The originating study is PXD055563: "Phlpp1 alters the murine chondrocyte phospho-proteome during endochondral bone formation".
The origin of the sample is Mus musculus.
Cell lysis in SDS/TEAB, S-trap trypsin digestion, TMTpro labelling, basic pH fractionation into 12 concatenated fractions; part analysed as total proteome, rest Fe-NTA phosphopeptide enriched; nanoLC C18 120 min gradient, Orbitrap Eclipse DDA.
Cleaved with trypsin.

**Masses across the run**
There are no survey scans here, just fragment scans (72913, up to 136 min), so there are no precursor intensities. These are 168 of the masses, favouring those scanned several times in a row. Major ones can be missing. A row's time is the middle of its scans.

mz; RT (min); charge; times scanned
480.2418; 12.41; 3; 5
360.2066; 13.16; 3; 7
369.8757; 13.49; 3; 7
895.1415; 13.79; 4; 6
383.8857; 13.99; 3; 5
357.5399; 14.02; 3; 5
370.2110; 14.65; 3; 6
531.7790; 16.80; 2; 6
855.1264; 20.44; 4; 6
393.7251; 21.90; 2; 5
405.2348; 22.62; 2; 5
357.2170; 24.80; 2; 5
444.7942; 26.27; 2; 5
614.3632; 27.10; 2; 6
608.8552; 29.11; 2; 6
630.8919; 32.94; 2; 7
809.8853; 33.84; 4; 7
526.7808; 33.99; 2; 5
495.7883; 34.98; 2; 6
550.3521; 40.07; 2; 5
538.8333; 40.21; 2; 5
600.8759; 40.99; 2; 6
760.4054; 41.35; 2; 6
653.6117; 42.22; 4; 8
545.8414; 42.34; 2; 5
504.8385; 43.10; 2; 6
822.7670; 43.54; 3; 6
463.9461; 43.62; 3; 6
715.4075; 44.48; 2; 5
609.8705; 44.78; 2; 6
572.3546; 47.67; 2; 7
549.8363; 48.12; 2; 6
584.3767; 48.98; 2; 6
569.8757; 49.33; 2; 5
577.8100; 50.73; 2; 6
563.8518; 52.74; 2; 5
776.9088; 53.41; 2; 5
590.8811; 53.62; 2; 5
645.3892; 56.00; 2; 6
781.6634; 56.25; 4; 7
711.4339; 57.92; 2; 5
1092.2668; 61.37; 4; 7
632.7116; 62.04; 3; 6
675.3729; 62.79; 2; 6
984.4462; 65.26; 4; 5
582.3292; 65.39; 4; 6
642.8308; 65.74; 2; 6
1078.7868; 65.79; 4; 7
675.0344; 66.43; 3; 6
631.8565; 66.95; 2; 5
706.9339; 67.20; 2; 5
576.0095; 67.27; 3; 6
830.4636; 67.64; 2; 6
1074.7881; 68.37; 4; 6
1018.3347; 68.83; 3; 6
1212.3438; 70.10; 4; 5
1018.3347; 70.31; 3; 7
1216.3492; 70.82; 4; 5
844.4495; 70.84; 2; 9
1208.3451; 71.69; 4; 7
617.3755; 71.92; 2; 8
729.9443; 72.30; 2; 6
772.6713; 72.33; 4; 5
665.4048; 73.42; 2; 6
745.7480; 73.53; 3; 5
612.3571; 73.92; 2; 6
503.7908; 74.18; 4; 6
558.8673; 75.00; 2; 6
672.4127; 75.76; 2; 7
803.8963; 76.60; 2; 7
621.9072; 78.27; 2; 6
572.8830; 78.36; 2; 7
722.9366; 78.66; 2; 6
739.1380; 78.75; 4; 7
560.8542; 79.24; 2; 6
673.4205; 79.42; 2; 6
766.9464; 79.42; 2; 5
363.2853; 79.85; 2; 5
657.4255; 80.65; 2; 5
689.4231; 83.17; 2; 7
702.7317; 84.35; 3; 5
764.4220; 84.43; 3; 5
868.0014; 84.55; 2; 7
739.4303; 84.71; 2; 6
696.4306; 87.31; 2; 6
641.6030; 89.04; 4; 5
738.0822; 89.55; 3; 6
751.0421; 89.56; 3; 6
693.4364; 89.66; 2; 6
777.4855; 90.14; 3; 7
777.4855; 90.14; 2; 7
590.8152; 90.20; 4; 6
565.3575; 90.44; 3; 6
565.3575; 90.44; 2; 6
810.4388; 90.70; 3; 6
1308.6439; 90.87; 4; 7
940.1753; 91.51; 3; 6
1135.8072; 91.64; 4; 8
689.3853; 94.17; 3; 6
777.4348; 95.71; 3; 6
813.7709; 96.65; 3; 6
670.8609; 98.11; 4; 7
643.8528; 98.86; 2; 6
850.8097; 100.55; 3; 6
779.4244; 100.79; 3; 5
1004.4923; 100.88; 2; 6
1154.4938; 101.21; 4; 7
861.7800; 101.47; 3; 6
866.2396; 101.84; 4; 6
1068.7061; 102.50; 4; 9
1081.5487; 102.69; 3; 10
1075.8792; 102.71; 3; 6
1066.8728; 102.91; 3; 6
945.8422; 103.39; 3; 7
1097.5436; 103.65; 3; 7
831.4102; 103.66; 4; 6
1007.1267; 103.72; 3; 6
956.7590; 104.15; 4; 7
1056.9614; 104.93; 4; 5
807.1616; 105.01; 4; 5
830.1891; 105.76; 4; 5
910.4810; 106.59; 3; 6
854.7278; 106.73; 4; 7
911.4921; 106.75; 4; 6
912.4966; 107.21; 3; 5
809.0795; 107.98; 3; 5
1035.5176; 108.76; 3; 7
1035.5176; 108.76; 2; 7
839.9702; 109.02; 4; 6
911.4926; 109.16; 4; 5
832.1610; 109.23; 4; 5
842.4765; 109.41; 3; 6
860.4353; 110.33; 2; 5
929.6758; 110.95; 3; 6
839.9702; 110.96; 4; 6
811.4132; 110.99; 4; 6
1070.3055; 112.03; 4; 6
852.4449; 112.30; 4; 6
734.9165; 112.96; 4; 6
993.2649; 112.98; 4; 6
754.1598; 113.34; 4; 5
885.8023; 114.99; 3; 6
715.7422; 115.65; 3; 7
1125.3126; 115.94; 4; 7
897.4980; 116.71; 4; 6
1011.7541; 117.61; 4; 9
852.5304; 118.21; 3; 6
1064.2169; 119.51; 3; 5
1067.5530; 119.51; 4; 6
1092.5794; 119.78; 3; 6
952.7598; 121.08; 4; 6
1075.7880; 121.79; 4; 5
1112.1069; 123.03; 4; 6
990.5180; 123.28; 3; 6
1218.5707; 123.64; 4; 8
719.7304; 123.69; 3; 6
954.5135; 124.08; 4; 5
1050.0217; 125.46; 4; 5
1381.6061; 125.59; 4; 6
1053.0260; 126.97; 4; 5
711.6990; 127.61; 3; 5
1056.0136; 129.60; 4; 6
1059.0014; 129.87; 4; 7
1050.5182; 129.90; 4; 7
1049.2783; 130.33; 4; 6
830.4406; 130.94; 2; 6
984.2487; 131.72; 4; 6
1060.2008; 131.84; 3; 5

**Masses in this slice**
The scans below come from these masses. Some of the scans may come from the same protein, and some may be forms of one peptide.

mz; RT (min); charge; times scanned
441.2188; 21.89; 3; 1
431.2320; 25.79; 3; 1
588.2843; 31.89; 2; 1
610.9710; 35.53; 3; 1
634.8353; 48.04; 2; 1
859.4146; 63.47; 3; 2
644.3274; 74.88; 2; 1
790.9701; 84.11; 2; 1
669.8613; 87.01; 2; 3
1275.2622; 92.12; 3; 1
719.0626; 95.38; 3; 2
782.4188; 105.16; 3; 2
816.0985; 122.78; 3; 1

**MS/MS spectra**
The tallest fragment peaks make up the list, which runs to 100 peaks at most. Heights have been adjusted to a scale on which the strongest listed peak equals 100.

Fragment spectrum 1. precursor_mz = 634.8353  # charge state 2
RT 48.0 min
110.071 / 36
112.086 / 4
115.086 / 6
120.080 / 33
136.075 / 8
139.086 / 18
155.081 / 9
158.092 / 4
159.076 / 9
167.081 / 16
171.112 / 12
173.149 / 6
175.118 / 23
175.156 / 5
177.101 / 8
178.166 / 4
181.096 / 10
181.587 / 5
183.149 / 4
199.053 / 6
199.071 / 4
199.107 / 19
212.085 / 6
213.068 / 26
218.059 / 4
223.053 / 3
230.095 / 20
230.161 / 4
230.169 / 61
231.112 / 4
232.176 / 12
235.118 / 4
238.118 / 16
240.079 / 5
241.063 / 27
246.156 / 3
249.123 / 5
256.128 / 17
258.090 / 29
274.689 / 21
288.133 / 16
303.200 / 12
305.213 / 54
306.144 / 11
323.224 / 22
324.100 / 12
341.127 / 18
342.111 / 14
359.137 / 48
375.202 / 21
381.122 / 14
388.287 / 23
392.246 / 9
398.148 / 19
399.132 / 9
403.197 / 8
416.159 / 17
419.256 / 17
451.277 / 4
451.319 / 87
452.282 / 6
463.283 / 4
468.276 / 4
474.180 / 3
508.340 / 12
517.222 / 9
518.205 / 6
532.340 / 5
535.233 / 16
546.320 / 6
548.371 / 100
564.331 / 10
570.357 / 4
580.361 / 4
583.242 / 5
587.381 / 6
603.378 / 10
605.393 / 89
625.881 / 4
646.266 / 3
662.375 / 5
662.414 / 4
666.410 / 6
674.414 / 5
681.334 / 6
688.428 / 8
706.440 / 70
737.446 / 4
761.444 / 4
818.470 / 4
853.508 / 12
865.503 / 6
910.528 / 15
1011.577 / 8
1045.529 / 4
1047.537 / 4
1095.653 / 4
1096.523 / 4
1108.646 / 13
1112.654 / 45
Best candidate: C(+57.02)PTGFTGPK(+304.21)
Confidence: 99%
Could also be: none close
Identified fragments:
y2 548.371
y3 605.393
y1 451.319
y4 706.440
cleaved tag 305.213
b3 359.137
imm. F 120.080
b2 258.090
a2 230.095
b4-H2O 398.148
b3-H2O 341.127
internal-PTG 256.128
b4 416.159
internal-TGF-H2O 288.133
internal-PTG-H2O 238.118
y6 910.528
y5 853.508
internal-TGF 306.144
y7 1011.577
internal-PTGF 403.197
y4-H2O 688.428
y3-H2O 587.381
b2-H2O 240.079
b6-H2O 646.266

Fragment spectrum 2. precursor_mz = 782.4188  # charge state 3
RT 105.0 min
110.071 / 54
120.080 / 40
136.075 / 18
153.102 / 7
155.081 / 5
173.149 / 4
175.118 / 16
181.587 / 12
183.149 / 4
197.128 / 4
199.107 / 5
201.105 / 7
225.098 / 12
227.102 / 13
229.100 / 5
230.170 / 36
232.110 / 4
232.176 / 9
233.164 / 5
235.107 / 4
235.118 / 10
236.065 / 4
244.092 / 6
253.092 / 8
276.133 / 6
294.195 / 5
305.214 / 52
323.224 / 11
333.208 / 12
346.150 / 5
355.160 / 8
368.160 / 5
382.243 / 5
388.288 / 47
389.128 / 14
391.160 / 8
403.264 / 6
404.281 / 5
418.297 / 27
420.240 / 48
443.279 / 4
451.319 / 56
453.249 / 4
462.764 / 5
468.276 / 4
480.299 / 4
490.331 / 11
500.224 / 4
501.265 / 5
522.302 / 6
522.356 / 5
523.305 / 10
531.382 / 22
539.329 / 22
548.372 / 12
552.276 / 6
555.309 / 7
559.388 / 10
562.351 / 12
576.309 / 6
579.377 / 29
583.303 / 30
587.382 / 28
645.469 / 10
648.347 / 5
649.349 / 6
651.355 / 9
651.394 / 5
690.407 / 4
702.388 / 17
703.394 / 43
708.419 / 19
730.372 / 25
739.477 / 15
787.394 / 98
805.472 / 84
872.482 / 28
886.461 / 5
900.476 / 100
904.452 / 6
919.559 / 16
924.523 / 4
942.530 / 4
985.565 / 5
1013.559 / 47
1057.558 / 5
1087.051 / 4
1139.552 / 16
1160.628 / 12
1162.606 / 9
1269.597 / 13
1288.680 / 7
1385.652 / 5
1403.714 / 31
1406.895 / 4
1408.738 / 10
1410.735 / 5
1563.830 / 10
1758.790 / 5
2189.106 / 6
Best candidate: (+304.21)-DYFGLLFQDHPEQK(+304.21)
Confidence: 99%
Could also be: none close
Identified fragments:
b5 900.476
b4 787.394
y4 805.472
y1 451.319
imm. H 110.071
cleaved tag 305.214
b1 420.240
b6 1013.559
imm. F 120.080
b9 1403.714
b2 583.303
y2 579.377
a5 872.482
b3 730.372
y3 708.419
imm. Y 136.075
internal-PE 227.102
internal-DH-CO 225.098
b7 1160.628
y2-NH3 562.351
internal-HP 235.118
internal-FQD 391.160
internal-DH 253.092
internal-PEQ 355.160
a2 555.309
b8 1288.680
internal-QD 244.092
internal-FQ 276.133
y5-H2O 2+ 462.764
internal-YFG 368.160
a6 985.565
internal-PE-CO 199.107
y6 1057.558
y3-H2O 690.407
y5 942.530
y5-H2O 924.523

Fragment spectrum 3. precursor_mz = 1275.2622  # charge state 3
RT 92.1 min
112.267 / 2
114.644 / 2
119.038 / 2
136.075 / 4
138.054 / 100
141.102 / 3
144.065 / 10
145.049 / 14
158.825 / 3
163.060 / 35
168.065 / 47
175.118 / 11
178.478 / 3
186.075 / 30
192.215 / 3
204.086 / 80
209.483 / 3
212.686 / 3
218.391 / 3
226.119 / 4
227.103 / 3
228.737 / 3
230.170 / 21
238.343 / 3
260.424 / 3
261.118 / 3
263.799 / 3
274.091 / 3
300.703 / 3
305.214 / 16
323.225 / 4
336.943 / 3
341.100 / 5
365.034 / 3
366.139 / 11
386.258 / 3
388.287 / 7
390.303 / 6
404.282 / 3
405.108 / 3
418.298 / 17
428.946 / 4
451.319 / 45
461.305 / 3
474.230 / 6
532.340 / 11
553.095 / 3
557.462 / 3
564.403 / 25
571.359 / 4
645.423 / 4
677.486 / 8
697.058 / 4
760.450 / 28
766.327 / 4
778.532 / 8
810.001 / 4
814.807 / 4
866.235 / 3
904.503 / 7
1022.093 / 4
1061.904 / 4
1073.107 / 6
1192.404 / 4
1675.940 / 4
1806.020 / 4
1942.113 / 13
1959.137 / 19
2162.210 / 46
Best candidate: (+304.21)-LNLDGSN(+1864.63)YTLLK(+304.21)
Confidence: 90%
Could also be: none close
Identified fragments:
HexNAc fragment 138.054
HexNAc 204.086
HexNAc-2H2O 168.065
Y1 2162.210
y1 451.319
HexNAc-H2O 186.075
b4 760.450
y2 564.403
Y0 1959.137
b1 418.298
cleaved tag 305.214
HexHexNAc 366.139
b2 532.340
HexNAc fragment 144.065
y3 677.486
y4 778.532
b6 904.503
a1 390.303
imm. Y 136.075
b3 645.423

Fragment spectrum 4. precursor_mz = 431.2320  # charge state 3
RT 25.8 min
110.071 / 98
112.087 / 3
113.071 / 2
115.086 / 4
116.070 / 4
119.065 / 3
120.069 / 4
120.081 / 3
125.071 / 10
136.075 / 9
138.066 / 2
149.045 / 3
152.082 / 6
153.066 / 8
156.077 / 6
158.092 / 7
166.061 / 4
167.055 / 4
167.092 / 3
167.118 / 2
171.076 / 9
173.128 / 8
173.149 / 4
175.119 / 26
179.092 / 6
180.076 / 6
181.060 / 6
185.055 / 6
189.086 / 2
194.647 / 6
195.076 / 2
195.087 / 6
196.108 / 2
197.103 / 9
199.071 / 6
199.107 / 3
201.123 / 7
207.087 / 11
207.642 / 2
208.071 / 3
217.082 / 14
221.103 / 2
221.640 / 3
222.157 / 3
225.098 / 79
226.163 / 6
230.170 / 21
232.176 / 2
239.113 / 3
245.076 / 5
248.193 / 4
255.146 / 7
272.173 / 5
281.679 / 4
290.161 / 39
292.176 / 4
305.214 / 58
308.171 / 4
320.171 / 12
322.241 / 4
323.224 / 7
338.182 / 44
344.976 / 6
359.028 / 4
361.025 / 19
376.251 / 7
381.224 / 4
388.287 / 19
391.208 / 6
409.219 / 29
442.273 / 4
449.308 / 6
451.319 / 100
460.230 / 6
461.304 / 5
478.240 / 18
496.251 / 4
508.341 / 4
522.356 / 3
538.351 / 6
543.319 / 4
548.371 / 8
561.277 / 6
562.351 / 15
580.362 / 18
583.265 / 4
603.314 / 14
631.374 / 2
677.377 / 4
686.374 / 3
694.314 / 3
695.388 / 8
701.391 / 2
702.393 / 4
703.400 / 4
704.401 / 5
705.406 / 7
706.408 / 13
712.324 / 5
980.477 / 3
Best candidate: HSLASTDEK(+304.21)
Confidence: 99%
Could also be: none close
Identified fragments:
y1 451.319
imm. H 110.071
b2 225.098
cleaved tag 305.214
b3 338.182
b4 409.219
b5-H2O 478.240
y2 580.362
y2-H2O 562.351
internal-TD 217.082
b3-H2O 320.171
b2-H2O 207.087
a2 197.103
internal-ST-H2O 171.076
internal-SL-CO 173.128
y3 695.388
internal-SL 201.123
y1 2+ 226.163
b4-H2O 391.208
internal-TD-H2O 199.071
internal-DE 245.076
b7 712.324
b5 496.251
a4 381.224
y2-H2O 2+ 281.679
y3-H2O 677.377
b7-H2O 694.314
b4-H2O 2+ 196.108
internal-ST 189.086

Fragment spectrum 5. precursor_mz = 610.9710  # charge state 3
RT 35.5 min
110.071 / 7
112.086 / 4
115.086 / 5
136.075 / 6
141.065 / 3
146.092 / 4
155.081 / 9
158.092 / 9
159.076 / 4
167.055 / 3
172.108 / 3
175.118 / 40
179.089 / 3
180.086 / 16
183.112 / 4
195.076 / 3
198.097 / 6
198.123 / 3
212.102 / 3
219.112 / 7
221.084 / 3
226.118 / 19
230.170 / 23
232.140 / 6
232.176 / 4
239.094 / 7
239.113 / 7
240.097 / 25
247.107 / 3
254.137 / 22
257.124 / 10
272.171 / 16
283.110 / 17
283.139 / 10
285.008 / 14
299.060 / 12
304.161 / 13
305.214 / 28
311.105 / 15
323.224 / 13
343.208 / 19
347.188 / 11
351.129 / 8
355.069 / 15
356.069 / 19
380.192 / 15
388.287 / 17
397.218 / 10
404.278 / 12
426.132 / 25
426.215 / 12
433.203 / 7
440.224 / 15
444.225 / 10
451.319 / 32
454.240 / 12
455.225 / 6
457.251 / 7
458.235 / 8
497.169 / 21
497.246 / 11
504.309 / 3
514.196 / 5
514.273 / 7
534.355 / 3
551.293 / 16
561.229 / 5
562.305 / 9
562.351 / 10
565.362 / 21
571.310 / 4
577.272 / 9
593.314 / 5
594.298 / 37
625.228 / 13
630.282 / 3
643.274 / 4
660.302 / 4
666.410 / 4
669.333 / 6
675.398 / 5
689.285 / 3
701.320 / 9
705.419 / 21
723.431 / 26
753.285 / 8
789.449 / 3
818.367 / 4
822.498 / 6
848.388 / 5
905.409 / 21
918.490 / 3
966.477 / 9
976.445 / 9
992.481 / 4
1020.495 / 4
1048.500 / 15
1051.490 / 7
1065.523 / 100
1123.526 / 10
Best candidate: M(+15.99)YDAQQQQVGTNK(+304.21)
Confidence: 99%
Could also be: none close
Identified fragments:
y1 451.319
cleaved tag 305.214
y4 723.431
b3 426.132
y2 565.362
b4 497.169
y4-H2O 705.419
a2 283.110
b2 311.105
b5 625.228
b6 753.285
imm. Y 136.075
y5 822.498
b5-CH4SO 561.229
y3 666.410
b6-CH4SO 689.285
b2-CH4SO 247.107

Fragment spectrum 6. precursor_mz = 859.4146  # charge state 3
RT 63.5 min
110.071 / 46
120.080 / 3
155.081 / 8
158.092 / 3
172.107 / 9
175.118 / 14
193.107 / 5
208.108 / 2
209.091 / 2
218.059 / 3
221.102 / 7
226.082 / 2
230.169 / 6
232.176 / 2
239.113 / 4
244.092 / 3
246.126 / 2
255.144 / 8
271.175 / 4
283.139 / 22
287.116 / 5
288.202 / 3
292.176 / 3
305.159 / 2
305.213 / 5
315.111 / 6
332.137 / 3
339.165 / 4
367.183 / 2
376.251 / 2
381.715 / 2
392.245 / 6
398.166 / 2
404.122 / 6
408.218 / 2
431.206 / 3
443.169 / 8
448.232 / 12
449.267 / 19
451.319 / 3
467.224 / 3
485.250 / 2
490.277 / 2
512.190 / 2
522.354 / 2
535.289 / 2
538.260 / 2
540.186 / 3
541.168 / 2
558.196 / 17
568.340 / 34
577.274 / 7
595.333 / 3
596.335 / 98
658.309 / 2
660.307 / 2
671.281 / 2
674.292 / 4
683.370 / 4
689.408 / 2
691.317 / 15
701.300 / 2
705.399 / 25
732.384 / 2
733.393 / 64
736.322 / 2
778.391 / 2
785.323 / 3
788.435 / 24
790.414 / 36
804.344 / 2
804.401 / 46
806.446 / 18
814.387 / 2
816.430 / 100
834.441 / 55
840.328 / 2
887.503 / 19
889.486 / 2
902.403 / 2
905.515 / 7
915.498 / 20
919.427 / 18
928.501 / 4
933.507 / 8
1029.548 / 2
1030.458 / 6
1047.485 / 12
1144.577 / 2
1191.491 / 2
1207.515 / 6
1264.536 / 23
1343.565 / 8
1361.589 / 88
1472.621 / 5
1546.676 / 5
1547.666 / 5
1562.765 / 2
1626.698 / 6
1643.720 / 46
Best candidate: (+304.21)-SGFHTVPGQPGC(+57.02)QDINEC(+57.02)LR
Confidence: 99%
Could also be: none close
Identified fragments:
b5-H2O 816.430
b3 596.335
y11 1361.589
b4 733.393
b5 834.441
y6 804.401
y14 1643.720
imm. H 110.071
a3 568.340
a4 705.399
y10 1264.536
internal-PGQ 283.139
b6-H2O 915.498
b2 449.267
y7 919.427
a5 806.446
internal-PGC(+57.02)QD 558.196
y5 691.317
y1 175.118
y3 448.232
y8 1047.485
b6 933.507
internal-QPGC(+57.02) 443.169
internal-PG 155.081
internal-HT-H2O 221.102
y4 577.274
a6 905.515
y9 1207.515
y14-NH3 1626.698
internal-PGC(+57.02) 315.111
y8-NH3 1030.458
internal-C(+57.02)QD 404.122
b1 392.245
y13 13C 1547.666
cleaved tag 305.213
y12-NH3 1472.621
y13 1546.676
y2-NH3 271.175
internal-HT 239.113
y5-NH3 674.292
internal-QD 244.092
y2 288.202
imm. F 120.080
y1-NH3 158.092
y3-NH3 431.206
internal-GC(+57.02) 218.059
y7-NH3 902.403
internal-PGC(+57.02)QDI 671.281
y12-H2O 2+ 736.322
b8-H2O 2+ 535.289
internal-FHTV 485.250

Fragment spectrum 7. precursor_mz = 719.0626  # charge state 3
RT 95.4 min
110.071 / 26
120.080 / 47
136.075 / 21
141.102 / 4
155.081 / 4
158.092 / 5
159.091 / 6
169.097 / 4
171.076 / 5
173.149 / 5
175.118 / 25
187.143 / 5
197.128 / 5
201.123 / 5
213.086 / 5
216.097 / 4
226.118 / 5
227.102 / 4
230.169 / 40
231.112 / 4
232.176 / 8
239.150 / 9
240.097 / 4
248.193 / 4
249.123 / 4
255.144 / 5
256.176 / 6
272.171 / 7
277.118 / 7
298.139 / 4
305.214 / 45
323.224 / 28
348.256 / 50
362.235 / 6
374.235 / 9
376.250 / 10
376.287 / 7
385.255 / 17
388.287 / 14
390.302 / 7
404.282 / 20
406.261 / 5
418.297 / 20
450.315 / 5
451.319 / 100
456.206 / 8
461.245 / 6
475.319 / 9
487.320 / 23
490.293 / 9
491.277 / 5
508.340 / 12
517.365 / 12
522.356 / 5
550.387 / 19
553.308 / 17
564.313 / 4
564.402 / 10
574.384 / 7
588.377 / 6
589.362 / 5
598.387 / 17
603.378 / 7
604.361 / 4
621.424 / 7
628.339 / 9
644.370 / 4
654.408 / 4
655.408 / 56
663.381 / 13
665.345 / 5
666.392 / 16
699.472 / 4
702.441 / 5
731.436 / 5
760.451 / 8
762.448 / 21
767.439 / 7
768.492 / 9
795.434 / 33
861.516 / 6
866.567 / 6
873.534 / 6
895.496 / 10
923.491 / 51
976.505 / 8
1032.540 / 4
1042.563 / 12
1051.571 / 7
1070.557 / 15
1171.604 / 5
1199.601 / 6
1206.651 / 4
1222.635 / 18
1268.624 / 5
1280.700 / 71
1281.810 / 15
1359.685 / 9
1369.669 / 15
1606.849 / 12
Best candidate: VRPAELEQFESTIGFK(+304.21)
Confidence: 99%
Could also be: none close
Identified fragments:
y1 451.319
y3 655.408
b8 923.491
b2-NH3 2+ 120.080
cleaved tag 305.214
b7 795.434
b5 553.308
y2 598.387
b6 666.392
b12-H2O 1369.669
b9 1070.557
a9 1042.563
a8 895.496
b2-NH3 239.150
y4 768.492
a7 767.439
b2 256.176
b10 1199.601
a10 1171.604
b11-H2O 1268.624
internal-PAE 298.139

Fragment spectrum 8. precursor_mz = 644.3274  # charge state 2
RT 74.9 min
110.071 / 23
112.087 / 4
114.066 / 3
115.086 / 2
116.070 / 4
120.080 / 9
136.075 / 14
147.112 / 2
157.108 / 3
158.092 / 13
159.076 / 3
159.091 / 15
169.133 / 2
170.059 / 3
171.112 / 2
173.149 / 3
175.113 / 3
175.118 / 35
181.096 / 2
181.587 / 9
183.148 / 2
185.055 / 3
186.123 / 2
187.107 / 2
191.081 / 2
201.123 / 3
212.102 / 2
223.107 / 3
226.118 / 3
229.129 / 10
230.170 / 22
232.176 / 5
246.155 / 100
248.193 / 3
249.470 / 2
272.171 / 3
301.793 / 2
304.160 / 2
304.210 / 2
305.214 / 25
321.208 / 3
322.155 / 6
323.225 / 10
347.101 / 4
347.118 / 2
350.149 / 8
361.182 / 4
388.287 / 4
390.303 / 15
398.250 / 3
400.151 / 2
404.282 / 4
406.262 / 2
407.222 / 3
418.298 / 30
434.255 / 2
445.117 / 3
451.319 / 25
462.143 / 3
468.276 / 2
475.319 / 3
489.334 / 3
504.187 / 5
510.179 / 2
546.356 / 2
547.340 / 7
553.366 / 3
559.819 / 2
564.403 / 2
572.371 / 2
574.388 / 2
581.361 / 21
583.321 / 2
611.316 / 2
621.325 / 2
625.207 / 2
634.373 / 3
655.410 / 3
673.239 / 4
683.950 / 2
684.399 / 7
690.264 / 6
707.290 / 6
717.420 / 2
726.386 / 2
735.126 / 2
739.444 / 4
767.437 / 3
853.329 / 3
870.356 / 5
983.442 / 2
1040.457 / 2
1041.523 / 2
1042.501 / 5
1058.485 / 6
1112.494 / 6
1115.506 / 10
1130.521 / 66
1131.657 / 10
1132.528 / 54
Best candidate: (+304.21)-LYWC(+57.02)DAR
Confidence: 99%
Could also be: none close
Identified fragments:
y2 246.155
y1 175.118
b1 418.298
cleaved tag 305.214
b2 581.361
imm. W 159.091
a1 390.303
imm. Y 136.075
y1-NH3 158.092
y2-NH3 229.129
y5 707.290
y5-NH3 690.264
y4-NH3 504.187
b5 1042.501
y6 870.356
internal-C(+57.02)DA 347.101
y3 361.182
imm. R-NH3 112.087
a3 739.444
b3 767.437
y1-H2O 157.108
y6-NH3 853.329
a2 553.366
internal-WC(+57.02)D 462.143
internal-YWC(+57.02) 510.179
internal-YWC(+57.02)D 625.207

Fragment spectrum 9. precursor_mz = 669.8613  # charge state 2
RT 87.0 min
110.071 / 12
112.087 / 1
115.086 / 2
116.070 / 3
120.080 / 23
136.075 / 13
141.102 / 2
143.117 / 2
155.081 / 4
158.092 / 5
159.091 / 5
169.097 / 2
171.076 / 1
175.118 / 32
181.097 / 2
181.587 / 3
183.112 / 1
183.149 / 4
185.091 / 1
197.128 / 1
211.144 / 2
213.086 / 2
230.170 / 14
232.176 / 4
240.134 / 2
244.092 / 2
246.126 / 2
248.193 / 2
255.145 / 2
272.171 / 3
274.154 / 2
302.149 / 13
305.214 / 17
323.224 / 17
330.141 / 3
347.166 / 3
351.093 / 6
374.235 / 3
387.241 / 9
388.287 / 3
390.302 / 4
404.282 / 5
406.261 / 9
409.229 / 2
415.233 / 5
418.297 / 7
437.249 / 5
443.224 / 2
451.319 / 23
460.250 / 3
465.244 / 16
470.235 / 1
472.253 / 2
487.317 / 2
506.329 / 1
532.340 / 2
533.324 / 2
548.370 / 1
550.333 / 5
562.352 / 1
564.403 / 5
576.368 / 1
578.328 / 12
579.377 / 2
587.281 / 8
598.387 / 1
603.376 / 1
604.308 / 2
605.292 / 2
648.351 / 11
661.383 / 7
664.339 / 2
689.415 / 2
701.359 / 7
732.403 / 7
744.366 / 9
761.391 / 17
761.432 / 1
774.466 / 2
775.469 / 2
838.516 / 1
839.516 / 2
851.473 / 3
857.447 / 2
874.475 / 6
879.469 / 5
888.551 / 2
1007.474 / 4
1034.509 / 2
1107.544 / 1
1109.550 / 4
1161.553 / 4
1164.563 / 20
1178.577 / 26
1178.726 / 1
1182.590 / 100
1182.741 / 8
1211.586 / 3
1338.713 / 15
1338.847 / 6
Best candidate: (+304.21)-C(+57.02)LPGFLGDR
Confidence: 99%
Could also be: none close
Identified fragments:
y1 175.118
imm. F 120.080
y7 761.391
cleaved tag 305.214
b1 465.244
precursor 1338.713
internal-PGF 302.149
b2 578.328
y7-NH3 744.366
internal-PGFLGD 587.281
b4 732.403
y8 874.475
internal-LPGF 415.233
b5 879.469
a1 437.249
a2 550.333
y1-NH3 158.092
y3-NH3 330.141
y3 347.166
y4 460.250
a5 851.473
y6 664.339
y4-NH3 443.224
y8-NH3 857.447
internal-PGFLG 472.253
imm. R-NH3 112.087

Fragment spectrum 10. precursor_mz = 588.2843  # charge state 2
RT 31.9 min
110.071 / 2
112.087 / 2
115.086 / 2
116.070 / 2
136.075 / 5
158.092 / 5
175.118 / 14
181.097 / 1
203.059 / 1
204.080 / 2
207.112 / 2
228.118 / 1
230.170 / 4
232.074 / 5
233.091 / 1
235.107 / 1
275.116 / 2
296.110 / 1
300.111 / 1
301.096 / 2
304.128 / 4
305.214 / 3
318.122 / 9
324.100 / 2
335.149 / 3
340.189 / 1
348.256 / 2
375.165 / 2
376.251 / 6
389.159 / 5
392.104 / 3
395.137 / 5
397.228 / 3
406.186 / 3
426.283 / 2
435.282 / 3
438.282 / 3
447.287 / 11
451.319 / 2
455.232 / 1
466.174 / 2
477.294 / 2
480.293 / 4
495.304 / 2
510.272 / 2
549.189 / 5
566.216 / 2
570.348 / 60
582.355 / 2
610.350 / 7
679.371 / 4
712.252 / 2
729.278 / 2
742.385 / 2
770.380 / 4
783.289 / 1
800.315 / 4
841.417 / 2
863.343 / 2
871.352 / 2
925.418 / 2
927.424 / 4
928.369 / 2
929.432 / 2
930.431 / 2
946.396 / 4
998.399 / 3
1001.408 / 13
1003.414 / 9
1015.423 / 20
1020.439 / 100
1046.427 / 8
Best candidate: (+304.21)-AAYC(+57.02)AC(+57.02)R
Confidence: 99%
Could also be: none close
Identified fragments:
y1 175.118
b2 447.287
y2-NH3 318.122
b3 610.350
b1 376.251
internal-AYC(+57.02) 395.137
y4-NH3 549.189
imm. Y 136.075
y3-NH3 389.159
y1-NH3 158.092
b4 770.380
y6 800.315
y3 406.186
y2 335.149
cleaved tag 305.214
internal-C(+57.02)AC(+57.02) 392.104
y5-NH3 712.252
y5 729.278
imm. R-NH3 112.087
y4 566.216
a3 582.355
a4 742.385
b5 841.417
a1 348.256
internal-AYC(+57.02)A 466.174
y6-NH3 783.289

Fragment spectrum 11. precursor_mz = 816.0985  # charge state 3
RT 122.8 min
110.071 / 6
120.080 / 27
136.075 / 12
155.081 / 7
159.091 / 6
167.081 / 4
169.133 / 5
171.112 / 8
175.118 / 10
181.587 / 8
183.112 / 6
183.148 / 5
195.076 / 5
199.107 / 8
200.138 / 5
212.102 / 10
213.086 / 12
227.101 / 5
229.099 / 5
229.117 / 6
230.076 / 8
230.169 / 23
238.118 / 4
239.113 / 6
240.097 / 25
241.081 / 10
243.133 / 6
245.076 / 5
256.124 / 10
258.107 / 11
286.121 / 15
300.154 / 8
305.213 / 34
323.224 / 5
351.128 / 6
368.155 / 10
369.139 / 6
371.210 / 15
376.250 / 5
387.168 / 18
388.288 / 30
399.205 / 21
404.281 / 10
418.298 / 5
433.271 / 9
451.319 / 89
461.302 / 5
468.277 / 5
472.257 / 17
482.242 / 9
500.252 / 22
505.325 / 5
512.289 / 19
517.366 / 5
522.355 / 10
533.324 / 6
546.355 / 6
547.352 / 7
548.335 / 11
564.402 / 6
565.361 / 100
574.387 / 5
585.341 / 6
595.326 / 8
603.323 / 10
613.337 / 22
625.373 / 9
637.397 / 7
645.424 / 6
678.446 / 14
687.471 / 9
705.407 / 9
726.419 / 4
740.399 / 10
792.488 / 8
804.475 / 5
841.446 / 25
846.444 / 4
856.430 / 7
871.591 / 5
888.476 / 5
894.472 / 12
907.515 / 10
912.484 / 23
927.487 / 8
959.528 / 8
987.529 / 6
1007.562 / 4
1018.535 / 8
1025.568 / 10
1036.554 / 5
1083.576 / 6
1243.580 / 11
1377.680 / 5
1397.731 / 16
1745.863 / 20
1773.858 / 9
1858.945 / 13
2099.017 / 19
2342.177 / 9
Best candidate: TPMGIILDALEQQEDNINK(+304.21)
Confidence: 99%
Could also be: none close
Identified fragments:
y2 565.361
y1 451.319
cleaved tag 305.213
b8 841.446
b9 912.484
b5 500.252
b6 613.337
internal-PMGI 399.205
internal-PMGII 512.289
b4 387.168
a5 472.257
internal-PMG 286.121
y3 678.446
b9-H2O 894.472
y2-NH3 548.335
y5 907.515
b10 1025.568
internal-PMGIIL 625.373
b5-H2O 482.242
b6-H2O 595.326
y4 792.488
internal-LDA 300.154
a2 171.112
b2 199.107
y2-H2O 547.352
a6 585.341
y6 1036.554
b10-H2O 1007.562
b7 726.419

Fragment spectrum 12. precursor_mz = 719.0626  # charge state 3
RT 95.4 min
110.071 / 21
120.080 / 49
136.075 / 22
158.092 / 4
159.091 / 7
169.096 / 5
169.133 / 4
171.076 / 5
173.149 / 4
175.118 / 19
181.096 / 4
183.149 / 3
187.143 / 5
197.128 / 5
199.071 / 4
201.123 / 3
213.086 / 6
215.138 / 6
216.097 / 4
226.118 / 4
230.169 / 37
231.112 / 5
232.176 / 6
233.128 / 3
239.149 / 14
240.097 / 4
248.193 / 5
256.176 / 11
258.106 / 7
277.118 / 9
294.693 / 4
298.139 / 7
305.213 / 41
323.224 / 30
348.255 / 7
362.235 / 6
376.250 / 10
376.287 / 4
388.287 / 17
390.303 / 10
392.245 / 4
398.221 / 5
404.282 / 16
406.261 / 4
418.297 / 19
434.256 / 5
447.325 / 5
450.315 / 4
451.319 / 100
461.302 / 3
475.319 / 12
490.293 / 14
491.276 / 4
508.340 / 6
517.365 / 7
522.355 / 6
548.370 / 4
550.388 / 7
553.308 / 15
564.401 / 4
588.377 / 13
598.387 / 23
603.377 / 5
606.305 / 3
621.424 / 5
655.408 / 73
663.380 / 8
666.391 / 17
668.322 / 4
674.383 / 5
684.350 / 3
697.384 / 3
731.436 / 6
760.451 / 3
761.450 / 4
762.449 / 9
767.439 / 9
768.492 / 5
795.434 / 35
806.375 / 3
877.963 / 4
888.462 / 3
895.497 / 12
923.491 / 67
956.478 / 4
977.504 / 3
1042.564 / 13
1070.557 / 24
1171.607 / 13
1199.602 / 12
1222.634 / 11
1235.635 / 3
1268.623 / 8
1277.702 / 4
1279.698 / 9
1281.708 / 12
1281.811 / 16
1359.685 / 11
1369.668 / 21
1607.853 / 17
Same precursor as scan 7 and at about the same time. Recurring here: that scan's b7, b8, b9, b10, y1, y2, y3 and y4.
Best candidate: VRPAELEQFESTIGFK(+304.21)
Confidence: 99%
Could also be: none close
Identified fragments:
y1 451.319
y3 655.408
b8 923.491
b2-NH3 2+ 120.080
cleaved tag 305.213
b7 795.434
b9 1070.557
y2 598.387
b12-H2O 1369.668
b6 666.391
b5 553.308
b2-NH3 239.149
a9 1042.564
a10 1171.607
a8 895.497
b10 1199.602
b2 256.176
a7 767.439
internal-FE 277.118
b11-H2O 1268.623
internal-EQ 258.106
internal-PAE 298.139
internal-TI 215.138
b7 2+ 398.221
y4 768.492
internal-PA 169.096
internal-TI-CO 187.143
internal-TI-H2O 197.128
internal-EQ-H2O 240.097
internal-PAELEQ 668.322

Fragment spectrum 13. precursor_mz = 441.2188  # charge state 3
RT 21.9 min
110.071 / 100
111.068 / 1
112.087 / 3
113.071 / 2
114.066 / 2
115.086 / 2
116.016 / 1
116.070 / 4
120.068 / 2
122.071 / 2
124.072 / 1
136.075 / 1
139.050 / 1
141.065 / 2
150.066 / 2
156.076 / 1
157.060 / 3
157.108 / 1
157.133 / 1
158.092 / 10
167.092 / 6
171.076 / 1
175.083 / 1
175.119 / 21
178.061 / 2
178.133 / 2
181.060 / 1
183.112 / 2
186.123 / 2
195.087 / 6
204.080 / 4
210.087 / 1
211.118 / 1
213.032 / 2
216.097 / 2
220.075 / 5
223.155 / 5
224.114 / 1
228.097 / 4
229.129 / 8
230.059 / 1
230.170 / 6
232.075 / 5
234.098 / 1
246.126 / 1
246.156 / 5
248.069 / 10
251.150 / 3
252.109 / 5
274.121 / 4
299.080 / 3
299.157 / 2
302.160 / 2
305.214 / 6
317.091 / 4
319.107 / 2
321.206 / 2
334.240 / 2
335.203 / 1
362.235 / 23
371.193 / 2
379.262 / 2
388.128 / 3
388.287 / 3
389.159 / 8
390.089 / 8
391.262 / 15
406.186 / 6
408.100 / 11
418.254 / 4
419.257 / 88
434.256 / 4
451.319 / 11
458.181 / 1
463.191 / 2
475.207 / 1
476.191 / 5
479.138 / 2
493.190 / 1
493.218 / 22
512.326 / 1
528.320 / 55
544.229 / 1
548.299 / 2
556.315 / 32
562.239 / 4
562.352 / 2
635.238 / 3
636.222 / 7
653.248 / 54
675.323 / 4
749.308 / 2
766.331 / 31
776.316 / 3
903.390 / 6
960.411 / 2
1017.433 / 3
Best candidate: (+304.21)-GGHLC(+57.02)SC(+57.02)AR
Confidence: 99%
Could also be: none close
Identified fragments:
imm. H 110.071
b2 419.257
a3 528.320
y5 653.248
b3 556.315
y6 766.331
b1 362.235
y4 493.218
y1 175.119
a2 391.262
internal-C(+57.02)SC(+57.02) 408.100
internal-C(+57.02)S 248.069
y1-NH3 158.092
y3-NH3 389.159
internal-C(+57.02)SC(+57.02)-H2O 390.089
y2-NH3 229.129
y5-NH3 636.222
cleaved tag 305.214
internal-GH-CO 167.092
internal-GH 195.087
y3 406.186
y7 903.390
y2 246.156
internal-C(+57.02)A 232.075
y4-NH3 476.191
internal-HL-CO 223.155
internal-C(+57.02)S-CO 220.075
internal-C(+57.02)A-CO 204.080
internal-LC(+57.02) 274.121
internal-HL 251.150
imm. R-NH3 112.087
y5-H2O 635.238
internal-C(+57.02)SC(+57.02)A 479.138
internal-SC(+57.02)A 319.107
y8 960.411
y6-NH3 749.308
a1 334.240
internal-C(+57.02)S-H2O 230.059
b4 2+ 335.203
y4-H2O 475.207
internal-LC(+57.02)-CO 246.126
y1-H2O 157.108

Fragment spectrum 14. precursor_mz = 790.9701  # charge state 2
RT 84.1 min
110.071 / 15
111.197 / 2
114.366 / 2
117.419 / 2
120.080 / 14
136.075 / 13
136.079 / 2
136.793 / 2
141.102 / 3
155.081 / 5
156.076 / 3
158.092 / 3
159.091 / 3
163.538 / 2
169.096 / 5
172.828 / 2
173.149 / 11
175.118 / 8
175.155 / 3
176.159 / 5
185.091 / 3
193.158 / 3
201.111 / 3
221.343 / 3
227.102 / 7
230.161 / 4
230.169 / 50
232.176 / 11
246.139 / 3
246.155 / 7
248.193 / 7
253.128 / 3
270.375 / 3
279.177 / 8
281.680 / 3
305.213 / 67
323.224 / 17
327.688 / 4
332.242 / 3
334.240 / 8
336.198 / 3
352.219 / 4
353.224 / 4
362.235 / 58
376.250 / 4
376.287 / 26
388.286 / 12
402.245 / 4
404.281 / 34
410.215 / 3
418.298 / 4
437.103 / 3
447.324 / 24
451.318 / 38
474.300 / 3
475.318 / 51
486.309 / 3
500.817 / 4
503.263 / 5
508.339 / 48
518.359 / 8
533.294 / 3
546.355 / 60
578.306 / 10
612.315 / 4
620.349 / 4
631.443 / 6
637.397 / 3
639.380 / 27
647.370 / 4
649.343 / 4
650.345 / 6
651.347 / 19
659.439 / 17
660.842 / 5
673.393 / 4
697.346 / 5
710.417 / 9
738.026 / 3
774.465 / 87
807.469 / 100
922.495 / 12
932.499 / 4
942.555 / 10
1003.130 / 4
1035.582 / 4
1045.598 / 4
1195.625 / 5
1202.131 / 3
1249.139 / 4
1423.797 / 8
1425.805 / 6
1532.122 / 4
Best candidate: (+304.21)-GIALDPAMGK(+304.21)
Confidence: 99%
Could also be: none close
Identified fragments:
y5 807.469
b5 774.465
cleaved tag 305.213
b3 546.355
b1 362.235
b2 475.318
y2 508.339
y1 451.318
y3 639.380
a2 447.324
b4 659.439
y6 922.495
b7 942.555
y4 710.417
a1 334.240
a3 518.359
a4 631.443
internal-PA 169.096
y7 1035.582
internal-PA-CO 141.102

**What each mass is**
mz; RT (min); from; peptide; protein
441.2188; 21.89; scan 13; (+304.21)-GGHLC(+57.02)SC(+57.02)AR; Lrp1
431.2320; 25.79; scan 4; HSLASTDEK(+304.21); Lrp1
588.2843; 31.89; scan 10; (+304.21)-AAYC(+57.02)AC(+57.02)R; Lrp1
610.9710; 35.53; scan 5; M(+15.99)YDAQQQQVGTNK(+304.21); Lrp1
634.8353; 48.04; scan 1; C(+57.02)PTGFTGPK(+304.21); Lrp1
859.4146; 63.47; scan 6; (+304.21)-SGFHTVPGQPGC(+57.02)QDINEC(+57.02)LR; Lrp1
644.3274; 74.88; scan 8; (+304.21)-LYWC(+57.02)DAR; Lrp1 (or a close relative)
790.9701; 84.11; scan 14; (+304.21)-GIALDPAMGK(+304.21); Lrp1
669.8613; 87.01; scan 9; (+304.21)-C(+57.02)LPGFLGDR; Lrp1
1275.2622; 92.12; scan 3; (+304.21)-LNLDGSN(+1864.63)YTLLK(+304.21); Lrp1
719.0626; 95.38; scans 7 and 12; VRPAELEQFESTIGFK(+304.21); Epb41l2
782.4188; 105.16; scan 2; (+304.21)-DYFGLLFQDHPEQK(+304.21); Epb41l2
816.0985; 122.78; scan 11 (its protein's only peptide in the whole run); TPMGIILDALEQQEDNINK(+304.21); Arl6ip5 (rests on one peptide)

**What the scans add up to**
- Scans 1, 3, 4, 5, 6, 8, 9, 10, 13 and 14: 10 peptides of Prolow-density lipoprotein receptor-related protein 1 (Lrp1, Q91ZX7). These scans cover residues 328-337, 795-807, 2067-2073, 3043-3054, 3805-3831, 3844-3852, 4259-4267, 4295-4303 and 4520-4528 of its 4545 residues. 1 of the peptides could also come from a close relative.
- Scans 2, 7 and 12: 2 peptides of Band 4.1-like protein 2 (Epb41l2, O70318). These scans cover residues 250-263 and 452-467 of its 988 residues.